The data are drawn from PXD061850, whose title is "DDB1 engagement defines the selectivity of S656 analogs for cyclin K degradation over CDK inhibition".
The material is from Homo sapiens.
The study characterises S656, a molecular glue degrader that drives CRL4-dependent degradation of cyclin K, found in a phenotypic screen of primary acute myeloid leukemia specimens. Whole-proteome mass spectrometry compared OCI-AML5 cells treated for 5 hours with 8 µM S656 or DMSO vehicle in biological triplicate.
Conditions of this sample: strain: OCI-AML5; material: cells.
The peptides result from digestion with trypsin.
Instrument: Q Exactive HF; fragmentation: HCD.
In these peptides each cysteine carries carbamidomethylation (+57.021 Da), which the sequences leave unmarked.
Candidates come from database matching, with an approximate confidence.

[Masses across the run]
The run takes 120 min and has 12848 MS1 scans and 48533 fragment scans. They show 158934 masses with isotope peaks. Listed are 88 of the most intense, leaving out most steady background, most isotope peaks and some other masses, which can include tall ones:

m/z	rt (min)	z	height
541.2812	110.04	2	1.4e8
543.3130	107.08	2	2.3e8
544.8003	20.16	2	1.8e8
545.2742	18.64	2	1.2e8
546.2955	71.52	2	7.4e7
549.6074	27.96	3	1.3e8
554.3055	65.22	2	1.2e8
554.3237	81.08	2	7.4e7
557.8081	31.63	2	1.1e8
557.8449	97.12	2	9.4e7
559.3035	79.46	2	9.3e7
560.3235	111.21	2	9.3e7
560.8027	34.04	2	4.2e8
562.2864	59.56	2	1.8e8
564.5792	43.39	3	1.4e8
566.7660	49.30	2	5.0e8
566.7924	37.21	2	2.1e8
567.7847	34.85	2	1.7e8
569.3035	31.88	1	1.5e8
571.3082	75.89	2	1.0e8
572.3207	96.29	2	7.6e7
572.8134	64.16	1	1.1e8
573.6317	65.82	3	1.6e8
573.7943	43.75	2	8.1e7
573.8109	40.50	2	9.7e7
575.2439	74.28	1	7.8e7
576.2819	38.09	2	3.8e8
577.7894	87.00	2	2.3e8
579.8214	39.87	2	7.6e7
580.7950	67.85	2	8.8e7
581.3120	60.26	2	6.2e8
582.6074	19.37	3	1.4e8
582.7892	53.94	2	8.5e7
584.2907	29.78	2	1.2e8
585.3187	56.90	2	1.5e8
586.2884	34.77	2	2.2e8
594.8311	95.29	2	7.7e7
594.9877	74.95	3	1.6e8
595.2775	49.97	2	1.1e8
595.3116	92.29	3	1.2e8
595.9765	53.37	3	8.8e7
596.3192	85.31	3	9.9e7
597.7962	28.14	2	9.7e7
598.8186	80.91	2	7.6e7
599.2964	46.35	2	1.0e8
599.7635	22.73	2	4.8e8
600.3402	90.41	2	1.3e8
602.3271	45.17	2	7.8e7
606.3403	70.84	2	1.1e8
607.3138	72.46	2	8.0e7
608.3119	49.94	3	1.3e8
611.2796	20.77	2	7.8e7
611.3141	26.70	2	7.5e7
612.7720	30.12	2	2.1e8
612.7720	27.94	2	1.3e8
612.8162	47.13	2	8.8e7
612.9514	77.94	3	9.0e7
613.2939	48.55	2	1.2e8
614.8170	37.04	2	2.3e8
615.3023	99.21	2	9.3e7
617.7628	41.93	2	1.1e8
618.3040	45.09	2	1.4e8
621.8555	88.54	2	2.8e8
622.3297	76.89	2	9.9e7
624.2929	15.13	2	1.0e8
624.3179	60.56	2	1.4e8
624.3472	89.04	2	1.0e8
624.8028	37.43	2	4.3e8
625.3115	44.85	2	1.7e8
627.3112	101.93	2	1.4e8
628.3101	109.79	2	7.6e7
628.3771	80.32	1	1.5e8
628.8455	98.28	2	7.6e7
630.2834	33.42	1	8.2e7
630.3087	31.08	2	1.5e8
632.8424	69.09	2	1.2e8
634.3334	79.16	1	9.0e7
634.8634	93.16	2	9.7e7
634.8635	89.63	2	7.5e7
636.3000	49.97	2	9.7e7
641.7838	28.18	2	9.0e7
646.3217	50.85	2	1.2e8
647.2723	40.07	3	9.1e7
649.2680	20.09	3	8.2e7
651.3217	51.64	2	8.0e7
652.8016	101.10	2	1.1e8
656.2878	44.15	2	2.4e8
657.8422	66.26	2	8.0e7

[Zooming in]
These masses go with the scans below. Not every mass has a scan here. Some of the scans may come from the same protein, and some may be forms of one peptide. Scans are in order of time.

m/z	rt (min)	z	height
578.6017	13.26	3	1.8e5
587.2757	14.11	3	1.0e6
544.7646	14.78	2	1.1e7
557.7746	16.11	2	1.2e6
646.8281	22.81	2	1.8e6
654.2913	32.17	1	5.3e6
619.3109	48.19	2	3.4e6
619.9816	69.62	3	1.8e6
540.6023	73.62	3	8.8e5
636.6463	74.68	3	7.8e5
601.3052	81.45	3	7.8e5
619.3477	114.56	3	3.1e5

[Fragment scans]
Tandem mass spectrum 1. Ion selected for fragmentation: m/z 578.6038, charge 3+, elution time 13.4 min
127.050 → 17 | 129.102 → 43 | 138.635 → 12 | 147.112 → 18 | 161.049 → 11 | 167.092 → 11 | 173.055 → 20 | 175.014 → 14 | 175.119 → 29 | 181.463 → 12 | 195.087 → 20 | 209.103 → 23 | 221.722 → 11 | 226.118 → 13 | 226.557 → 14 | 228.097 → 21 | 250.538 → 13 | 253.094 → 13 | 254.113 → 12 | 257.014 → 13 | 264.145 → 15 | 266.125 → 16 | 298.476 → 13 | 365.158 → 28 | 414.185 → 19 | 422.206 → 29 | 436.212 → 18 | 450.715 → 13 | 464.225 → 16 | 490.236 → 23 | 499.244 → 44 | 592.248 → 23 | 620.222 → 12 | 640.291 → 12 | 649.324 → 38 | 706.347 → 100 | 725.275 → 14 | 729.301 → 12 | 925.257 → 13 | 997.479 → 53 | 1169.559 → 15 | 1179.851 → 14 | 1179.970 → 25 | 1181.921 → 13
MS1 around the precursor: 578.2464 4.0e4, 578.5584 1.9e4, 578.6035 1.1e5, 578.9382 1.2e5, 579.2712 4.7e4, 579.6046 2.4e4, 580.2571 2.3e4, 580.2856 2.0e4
Annotated peaks: b2 (173.055), y1 (175.119), internal-GHA (266.125), y9++ (422.206), y10++ (450.715), internal-PGHAT (464.225), y11-H2O++ (490.236), y11++ (499.244), y7 (649.324), y8 (706.347), y11 (997.479), y13 (1169.559)
Top candidate: GDTPGHATPGHGGATSSAR [0.90]
Protein: Splicing factor 3B subunit 1 (SF3B1, O75533)

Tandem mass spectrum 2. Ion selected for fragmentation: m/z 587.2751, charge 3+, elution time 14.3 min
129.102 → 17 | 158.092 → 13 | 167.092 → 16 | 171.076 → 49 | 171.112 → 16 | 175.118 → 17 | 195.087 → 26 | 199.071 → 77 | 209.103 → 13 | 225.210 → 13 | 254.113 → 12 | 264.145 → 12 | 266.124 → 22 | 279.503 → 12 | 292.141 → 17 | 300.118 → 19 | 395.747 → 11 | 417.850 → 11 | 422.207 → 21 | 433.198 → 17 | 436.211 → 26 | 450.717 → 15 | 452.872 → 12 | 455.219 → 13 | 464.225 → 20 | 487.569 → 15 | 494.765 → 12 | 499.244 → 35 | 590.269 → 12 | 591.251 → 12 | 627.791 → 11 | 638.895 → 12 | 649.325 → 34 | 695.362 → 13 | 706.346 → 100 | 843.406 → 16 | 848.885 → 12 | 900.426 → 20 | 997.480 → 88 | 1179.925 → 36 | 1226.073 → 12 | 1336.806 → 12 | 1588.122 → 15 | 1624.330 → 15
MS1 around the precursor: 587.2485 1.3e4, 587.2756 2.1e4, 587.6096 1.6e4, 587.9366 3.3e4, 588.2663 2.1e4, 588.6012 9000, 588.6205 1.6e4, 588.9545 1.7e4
Compared with scan 1, this peptide measures about 26.01 Da heavier. The peaks in common include that scan's y1, y7, y8, y9++, y10++, y11 and y11++. Shifted by that mass: scan 1's b2 to 199.071.
Annotated peaks: y1-NH3 (158.092), internal-GH-CO (167.092), a2 (171.076), y1 (175.118), internal-GH (195.087), b2 (199.071), internal-HA (209.103), internal-GHA (266.124), internal-PGH (292.141), b3 (300.118), y9++ (422.207), y10++ (450.717), internal-PGHAT (464.225), y16+++ (487.569), y11++ (499.244), b6 (591.251), y7 (649.325), y8 (706.346), y9 (843.406), y10 (900.426), y11 (997.480)
Top candidate: (+26.02)-GDTPGHATPGHGGATSSAR [0.90]
Protein: Splicing factor 3B subunit 1 (SF3B1, O75533)

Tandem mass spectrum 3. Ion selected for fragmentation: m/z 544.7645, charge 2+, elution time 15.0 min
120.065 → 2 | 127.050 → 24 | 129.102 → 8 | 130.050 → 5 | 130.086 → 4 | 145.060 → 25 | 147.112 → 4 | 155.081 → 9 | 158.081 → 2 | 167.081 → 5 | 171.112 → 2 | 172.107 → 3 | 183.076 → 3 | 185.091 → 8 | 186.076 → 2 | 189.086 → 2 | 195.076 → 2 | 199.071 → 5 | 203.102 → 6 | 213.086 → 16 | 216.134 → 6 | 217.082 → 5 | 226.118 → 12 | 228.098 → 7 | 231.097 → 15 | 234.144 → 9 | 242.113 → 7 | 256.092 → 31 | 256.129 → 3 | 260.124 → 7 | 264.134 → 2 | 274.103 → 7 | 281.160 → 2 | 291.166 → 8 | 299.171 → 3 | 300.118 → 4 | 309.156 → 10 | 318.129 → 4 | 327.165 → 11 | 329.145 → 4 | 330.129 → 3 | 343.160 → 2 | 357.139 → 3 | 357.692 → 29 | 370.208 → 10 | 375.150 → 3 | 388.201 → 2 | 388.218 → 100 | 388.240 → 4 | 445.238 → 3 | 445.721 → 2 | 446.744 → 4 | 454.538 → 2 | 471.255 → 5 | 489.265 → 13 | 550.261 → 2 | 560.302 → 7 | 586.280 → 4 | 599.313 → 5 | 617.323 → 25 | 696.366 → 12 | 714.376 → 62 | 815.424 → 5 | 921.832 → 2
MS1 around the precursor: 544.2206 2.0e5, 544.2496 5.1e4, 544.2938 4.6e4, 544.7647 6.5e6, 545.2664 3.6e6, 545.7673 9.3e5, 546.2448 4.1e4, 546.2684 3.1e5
Annotated peaks: b2-H2O (127.050), y1-H2O (129.102), y1-NH3 (130.086), b2 (145.060), y1 (147.112), internal-PG (155.081), internal-SE-CO (189.086), internal-SE-H2O (199.071), internal-ET-CO (203.102), internal-ET-H2O (213.086), y2-H2O (216.134), internal-SE (217.082), internal-PGA (226.118), internal-ET (231.097), y2 (234.144), internal-PGS (242.113), b3-H2O (256.092), internal-TPG (256.129), b3 (274.103), y3 (291.166), internal-SET-H2O (300.118), internal-SET (318.129), internal-TPGA (327.165), internal-TPGS (343.160), b4-H2O (357.139), y8++ (357.692), y4-H2O (370.208), b4 (375.150), y4 (388.218), y5-H2O (471.255), y5 (489.265), y6 (560.302), y7-H2O (599.313), y7 (617.323), y8-H2O (696.366), y8 (714.376), y9 (815.424)
Top candidate: GSETPGATPGSK [0.99]
Protein: Splicing factor 3B subunit 1 (SF3B1, O75533)

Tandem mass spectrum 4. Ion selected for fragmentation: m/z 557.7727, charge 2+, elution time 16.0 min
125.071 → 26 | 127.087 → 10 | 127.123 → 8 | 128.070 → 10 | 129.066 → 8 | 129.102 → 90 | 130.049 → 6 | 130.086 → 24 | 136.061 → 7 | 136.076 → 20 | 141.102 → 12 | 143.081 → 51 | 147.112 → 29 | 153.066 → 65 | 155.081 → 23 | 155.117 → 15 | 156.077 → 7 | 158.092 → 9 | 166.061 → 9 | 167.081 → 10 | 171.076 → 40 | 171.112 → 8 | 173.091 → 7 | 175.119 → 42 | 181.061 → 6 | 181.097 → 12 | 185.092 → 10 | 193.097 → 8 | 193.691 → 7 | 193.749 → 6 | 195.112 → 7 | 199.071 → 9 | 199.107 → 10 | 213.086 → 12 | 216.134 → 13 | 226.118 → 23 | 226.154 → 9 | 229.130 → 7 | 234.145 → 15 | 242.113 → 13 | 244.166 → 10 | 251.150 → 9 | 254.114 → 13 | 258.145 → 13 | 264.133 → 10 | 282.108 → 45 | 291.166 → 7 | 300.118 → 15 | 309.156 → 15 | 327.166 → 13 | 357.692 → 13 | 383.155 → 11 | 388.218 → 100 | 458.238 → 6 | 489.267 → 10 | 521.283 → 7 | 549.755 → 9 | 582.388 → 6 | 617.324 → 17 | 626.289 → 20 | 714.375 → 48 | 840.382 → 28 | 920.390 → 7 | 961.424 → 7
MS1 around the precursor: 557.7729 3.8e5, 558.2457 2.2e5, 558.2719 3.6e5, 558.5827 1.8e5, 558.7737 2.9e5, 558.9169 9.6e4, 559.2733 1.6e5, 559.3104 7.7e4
Compared with scan 3, this peptide measures about 26.02 Da heavier. Recurring here: scan 3's y1, y2, y3, y4, y5, y7, y8 and y8++. Moved by the same mass: that scan's b2 to 171.076, b3 to 300.118.
Annotated peaks: internal-PG-CO (127.087), internal-GA (129.066), y1-H2O (129.102), y1-NH3 (130.086), a2 (143.081), y1 (147.112), b2-H2O (153.066), internal-PG (155.081), b2 (171.076), internal-TP-CO (171.112), internal-AT (173.091), internal-TP-H2O (181.097), internal-TP (199.107), y2-H2O (216.134), internal-PGA (226.118), y2 (234.145), internal-PGS (242.113), b3-H2O (282.108), y3 (291.166), b3 (300.118), internal-TPGA (327.166), y8++ (357.692), b4-H2O (383.155), y4 (388.218), y5 (489.267), y7 (617.324), y8 (714.375)
Top candidate: (+26.02)-GSETPGATPGSK [0.90]
Protein: Splicing factor 3B subunit 1 (SF3B1, O75533)

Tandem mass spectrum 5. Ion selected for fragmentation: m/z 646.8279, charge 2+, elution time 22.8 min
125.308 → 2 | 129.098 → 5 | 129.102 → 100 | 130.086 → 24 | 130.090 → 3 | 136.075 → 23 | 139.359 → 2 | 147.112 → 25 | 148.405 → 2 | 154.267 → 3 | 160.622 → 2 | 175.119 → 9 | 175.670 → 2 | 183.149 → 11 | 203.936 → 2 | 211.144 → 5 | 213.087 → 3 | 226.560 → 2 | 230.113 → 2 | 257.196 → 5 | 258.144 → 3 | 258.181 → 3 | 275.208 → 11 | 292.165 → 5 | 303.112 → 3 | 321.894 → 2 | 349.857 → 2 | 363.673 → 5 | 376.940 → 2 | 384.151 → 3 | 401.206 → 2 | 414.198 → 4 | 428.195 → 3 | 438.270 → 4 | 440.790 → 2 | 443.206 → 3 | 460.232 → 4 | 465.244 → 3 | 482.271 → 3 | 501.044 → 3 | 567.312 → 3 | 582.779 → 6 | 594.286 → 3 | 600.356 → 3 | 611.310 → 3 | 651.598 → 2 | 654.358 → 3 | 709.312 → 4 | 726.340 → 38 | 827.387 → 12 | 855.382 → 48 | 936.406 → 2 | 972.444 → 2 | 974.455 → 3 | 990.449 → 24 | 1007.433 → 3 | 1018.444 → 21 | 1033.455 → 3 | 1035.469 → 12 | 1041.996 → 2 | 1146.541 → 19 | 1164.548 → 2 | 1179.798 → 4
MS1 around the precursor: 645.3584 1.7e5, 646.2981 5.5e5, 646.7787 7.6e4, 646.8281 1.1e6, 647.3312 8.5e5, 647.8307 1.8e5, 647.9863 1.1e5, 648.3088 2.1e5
Annotated peaks: y1-H2O (129.102), y1-NH3 (130.086), immonium Y (136.075), y1 (147.112), a2 (183.149), b2 (211.144), y2-H2O (257.196), y2-NH3 (258.181), y2 (275.208), internal-YK (292.165), b6++ (363.673), b7++ (428.195), y3 (438.270), b4-NH3 (465.244), b4 (482.271), y4 (567.312), b5-NH3 (594.286), b5 (611.310), b6-NH3 (709.312), b6 (726.340), a7 (827.387), b7 (855.382), a8 (990.449), b8 (1018.444), b9 (1146.541)
Top candidate: (+26.02)-IADREDEYKK [0.90]
Protein: Splicing factor 3B subunit 1 (SF3B1, O75533)

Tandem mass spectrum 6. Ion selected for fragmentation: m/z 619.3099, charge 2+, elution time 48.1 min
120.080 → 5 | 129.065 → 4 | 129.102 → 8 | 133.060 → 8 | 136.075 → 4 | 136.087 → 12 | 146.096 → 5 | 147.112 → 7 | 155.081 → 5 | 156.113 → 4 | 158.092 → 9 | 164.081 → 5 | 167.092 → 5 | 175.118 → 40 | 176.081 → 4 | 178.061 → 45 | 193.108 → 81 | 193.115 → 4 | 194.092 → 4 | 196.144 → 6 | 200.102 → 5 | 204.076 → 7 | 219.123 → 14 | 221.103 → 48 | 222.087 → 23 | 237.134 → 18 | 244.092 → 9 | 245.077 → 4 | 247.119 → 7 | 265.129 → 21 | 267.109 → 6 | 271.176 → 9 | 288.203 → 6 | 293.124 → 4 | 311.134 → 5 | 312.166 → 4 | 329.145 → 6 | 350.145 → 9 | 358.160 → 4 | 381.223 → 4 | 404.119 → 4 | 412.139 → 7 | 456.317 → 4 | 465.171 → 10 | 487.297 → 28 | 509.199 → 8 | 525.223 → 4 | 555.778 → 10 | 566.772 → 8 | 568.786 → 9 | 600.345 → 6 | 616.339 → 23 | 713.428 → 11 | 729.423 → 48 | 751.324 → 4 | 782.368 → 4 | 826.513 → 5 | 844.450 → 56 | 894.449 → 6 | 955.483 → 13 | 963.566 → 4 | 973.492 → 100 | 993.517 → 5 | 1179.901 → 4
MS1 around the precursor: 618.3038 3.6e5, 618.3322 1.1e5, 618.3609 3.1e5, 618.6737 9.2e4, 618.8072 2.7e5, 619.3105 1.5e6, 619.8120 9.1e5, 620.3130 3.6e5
Annotated peaks: y1-NH3 (158.092), y1 (175.118), internal-AQ (200.102), a2 (237.134), internal-ED (245.077), b2-H2O (247.119), b2 (265.129), internal-HE (267.109), y2-NH3 (271.176), y2 (288.203), internal-EAQ-H2O (311.134), internal-EAQ (329.145), internal-EDI (358.160), y4 (487.297), b4 (509.199), y9++ (555.778), y5 (616.339), y6 (729.423), b6 (751.324), y7 (844.450), y8-H2O (955.483), y8 (973.492)
Top candidate: (+26.02)-THEDIEAQIR [0.85]
Protein: Splicing factor 3B subunit 1 (SF3B1, O75533)

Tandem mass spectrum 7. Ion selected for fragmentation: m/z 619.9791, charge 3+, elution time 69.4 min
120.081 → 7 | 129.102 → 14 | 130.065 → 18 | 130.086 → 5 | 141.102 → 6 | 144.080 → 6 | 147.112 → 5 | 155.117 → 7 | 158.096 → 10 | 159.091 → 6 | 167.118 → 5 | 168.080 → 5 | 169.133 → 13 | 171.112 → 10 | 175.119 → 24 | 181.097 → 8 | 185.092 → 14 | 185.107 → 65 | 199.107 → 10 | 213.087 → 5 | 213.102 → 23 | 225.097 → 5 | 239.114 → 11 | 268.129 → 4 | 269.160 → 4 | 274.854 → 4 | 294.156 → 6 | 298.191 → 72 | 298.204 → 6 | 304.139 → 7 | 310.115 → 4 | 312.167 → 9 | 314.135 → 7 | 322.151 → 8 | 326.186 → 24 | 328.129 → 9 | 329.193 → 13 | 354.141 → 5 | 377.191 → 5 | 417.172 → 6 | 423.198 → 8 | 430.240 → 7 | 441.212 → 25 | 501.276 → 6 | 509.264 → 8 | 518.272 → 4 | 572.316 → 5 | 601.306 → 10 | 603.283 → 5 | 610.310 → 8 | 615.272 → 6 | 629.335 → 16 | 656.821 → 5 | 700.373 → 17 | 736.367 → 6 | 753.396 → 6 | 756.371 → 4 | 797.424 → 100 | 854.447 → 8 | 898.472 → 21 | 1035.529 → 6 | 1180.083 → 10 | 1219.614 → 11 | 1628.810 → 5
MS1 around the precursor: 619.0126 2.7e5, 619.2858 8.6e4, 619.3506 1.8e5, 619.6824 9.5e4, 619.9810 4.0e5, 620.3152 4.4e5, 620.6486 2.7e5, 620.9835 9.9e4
Annotated peaks: immonium W (159.091), internal-PT-CO (171.112), y1 (175.119), internal-PT-H2O (181.097), internal-PS (185.092), internal-PT (199.107), internal-DP (213.087), internal-SH (225.097), internal-HT (239.114), a2 (298.191), internal-PSH-H2O (304.139), y3-NH3 (312.167), internal-DPT (314.135), internal-PSH (322.151), b2 (326.186), y3 (329.193), b3-H2O (423.198), y4 (430.240), b3 (441.212), y5 (501.276), y11-H2O++ (509.264), y11++ (518.272), y6 (572.316), y13-H2O++ (601.306), y13++ (610.310), y7 (629.335), y8 (700.373), b6 (736.367), b15-H2O++ (756.371), y9 (797.424), y10 (898.472), y11 (1035.529), y13 (1219.614)
Top candidate: (+26.02)-IWDPTPSHTPAGAATPGR [0.85]
Protein: Splicing factor 3B subunit 1 (SF3B1, O75533)

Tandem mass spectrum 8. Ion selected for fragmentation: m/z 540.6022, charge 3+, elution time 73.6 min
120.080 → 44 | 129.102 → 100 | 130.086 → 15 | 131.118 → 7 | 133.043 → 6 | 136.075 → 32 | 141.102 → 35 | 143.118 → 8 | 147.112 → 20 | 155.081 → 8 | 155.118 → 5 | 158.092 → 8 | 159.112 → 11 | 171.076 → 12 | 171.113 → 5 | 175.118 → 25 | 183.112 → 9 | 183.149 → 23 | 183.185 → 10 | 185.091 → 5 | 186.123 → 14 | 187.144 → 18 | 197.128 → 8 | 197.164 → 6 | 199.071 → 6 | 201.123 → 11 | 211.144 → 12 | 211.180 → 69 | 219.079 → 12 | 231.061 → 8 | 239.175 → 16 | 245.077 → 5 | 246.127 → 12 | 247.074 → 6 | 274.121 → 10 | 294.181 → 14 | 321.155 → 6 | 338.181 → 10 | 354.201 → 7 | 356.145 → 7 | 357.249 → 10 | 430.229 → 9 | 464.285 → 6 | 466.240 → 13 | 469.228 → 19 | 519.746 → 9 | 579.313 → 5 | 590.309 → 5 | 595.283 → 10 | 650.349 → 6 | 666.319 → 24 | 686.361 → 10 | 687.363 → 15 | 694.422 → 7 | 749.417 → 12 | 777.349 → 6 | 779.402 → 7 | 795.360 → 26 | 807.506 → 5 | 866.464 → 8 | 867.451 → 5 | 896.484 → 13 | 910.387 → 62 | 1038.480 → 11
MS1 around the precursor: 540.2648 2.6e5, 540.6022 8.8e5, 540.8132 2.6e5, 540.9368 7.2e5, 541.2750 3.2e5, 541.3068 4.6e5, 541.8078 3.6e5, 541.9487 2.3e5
Annotated peaks: immonium Y (136.075), y1-NH3 (158.092), y1 (175.118), a2 (211.180), b2 (239.175), y2-NH3 (321.155), y2 (338.181), b3 (354.201), y3 (466.240), b4 (469.228), y8++ (519.746), y4 (595.283), y5 (666.319), y6-H2O (777.349), y6 (795.360), y7 (910.387), y8 (1038.480)
Top candidate: (+26.02)-IVDDLKDEAEQYR [0.85]
Protein: Splicing factor 3B subunit 1 (SF3B1, O75533)

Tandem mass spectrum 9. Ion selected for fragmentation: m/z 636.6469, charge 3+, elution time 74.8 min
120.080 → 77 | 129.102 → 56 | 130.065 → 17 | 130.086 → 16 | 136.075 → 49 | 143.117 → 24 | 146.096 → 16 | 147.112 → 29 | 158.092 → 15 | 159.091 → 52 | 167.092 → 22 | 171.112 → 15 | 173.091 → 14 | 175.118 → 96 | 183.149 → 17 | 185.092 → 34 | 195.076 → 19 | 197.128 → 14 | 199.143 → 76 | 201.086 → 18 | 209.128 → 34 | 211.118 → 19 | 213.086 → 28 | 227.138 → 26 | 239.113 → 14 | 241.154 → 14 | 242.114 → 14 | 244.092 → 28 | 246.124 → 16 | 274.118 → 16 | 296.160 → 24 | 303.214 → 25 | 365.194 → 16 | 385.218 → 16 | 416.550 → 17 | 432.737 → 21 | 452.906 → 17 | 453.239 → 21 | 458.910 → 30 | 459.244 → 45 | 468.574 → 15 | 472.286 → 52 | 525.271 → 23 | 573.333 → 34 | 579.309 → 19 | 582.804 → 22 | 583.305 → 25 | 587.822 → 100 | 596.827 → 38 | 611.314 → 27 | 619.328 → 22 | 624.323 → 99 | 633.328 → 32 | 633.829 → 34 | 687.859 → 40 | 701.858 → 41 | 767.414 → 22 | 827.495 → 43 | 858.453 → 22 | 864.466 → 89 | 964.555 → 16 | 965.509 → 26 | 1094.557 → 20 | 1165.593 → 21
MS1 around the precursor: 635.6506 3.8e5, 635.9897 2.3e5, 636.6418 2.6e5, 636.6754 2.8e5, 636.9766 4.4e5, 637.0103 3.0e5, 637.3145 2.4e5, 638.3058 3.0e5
Annotated peaks: y1-NH3 (158.092), immonium W (159.091), y1 (175.118), a2 (199.143), b2-H2O (209.128), b2 (227.138), b3-H2O (296.160), y8++ (432.737), y4 (472.286), y5 (573.333), y11++ (583.305), y7 (767.414), y8 (864.466), y9 (965.509), y10 (1094.557), y11 (1165.593)
Top candidate: (+26.02)-LSSWDQAETPGHTPSLR [0.85]
Protein: Splicing factor 3B subunit 1 (SF3B1, O75533)

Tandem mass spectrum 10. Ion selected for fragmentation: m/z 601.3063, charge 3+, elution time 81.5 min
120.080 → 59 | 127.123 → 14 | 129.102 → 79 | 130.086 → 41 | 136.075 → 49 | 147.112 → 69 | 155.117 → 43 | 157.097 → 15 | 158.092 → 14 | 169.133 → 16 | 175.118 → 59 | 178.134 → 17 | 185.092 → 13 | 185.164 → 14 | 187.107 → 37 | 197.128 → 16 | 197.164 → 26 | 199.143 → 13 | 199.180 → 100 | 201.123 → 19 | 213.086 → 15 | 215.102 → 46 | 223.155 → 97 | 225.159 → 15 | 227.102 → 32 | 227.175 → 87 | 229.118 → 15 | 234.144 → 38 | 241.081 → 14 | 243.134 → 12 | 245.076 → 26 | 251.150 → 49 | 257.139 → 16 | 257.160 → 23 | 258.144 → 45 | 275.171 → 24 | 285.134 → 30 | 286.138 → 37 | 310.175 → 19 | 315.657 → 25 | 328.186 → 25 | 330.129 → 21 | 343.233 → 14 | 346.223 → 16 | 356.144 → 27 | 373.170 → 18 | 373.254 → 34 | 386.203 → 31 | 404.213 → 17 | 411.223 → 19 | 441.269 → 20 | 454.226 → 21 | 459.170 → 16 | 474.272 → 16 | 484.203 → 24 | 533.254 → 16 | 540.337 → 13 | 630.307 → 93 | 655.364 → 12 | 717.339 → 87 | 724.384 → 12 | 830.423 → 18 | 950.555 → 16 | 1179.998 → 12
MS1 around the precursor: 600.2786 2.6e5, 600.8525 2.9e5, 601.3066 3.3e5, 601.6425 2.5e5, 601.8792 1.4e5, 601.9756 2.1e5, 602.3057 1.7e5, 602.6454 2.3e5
Annotated peaks: y1-H2O (129.102), y1-NH3 (130.086), y1 (147.112), a2 (199.180), b2 (227.175), y2-H2O (257.160), y2-NH3 (258.144), y2 (275.171), y5++ (315.657), internal-LVD (328.186), internal-DVD (330.129), internal-PEE (356.144), y3-H2O (386.203), y3 (404.213), b4 (441.269), internal-DVDE (459.170), internal-PEEQ (484.203), y4 (533.254), b5 (540.337), y5 (630.307), b6 (655.364), y6 (717.339), y7 (830.423)
Top candidate: LLVDVDESTLSPEEQK [0.99]
Protein: Splicing factor 3B subunit 1 (SF3B1, O75533)

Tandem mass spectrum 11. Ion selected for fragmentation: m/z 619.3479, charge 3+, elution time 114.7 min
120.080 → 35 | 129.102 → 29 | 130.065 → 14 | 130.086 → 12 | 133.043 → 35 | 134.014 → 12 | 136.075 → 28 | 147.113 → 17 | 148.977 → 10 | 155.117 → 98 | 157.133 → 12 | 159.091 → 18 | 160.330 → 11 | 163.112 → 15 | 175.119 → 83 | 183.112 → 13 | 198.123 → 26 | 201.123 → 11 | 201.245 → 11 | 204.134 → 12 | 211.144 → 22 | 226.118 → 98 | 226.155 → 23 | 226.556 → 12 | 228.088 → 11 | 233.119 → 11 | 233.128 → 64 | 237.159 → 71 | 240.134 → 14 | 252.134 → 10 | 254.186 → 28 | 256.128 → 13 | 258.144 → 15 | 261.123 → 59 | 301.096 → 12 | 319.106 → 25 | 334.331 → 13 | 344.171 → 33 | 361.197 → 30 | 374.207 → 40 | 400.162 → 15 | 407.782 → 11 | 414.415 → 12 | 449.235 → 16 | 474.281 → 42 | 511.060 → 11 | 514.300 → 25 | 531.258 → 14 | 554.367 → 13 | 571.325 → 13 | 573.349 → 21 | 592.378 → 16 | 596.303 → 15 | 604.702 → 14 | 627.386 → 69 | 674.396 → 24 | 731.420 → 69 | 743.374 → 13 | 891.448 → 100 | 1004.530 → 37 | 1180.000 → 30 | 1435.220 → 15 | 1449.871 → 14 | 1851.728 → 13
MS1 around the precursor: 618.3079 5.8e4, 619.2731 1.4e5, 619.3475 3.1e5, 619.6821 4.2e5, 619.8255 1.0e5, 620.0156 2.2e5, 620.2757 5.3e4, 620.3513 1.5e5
Annotated peaks: immonium C(cam) (133.043), immonium Y (136.075), immonium W (159.091), y1 (175.119), b2-NH3 (237.159), internal-GTV-H2O (240.134), b2 (254.186), internal-GTV (258.144), internal-CGT-H2O (301.096), internal-CGT (319.106), y2-NH3 (344.171), y2 (361.197), internal-PYL (374.207), y3 (474.281), b4 (514.300), y4 (573.349), b5 (627.386), y5 (674.396), y6 (731.420), y7 (891.448), y8 (1004.530)
Top candidate: (+26.02)-VKPYLPQICGTVLWR [0.85]
Protein: Splicing factor 3B subunit 1 (SF3B1, O75533)

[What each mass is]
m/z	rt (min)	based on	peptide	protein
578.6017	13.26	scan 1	GDTPGHATPGHGGATSSAR	SF3B1
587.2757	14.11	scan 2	(+26.02)-GDTPGHATPGHGGATSSAR	SF3B1
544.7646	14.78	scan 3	GSETPGATPGSK	SF3B1
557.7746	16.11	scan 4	(+26.02)-GSETPGATPGSK	SF3B1
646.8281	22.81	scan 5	(+26.02)-IADREDEYKK	SF3B1
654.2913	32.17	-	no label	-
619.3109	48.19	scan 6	(+26.02)-THEDIEAQIR	SF3B1
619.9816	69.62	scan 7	(+26.02)-IWDPTPSHTPAGAATPGR	SF3B1
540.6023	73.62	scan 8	(+26.02)-IVDDLKDEAEQYR	SF3B1
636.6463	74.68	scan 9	(+26.02)-LSSWDQAETPGHTPSLR	SF3B1
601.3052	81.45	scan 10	LLVDVDESTLSPEEQK	SF3B1
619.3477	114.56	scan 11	(+26.02)-VKPYLPQICGTVLWR	SF3B1

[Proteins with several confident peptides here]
- Scans 1, 2, 3, 4, 5, 6, 7, 8, 9, 10 and 11: 9 peptides of Splicing factor 3B subunit 1 (SF3B1, O75533). These scans cover residues 7-16, 112-121, 215-231, 241-289, 478-493, 853-865 and 925-939 of its 1304 residues.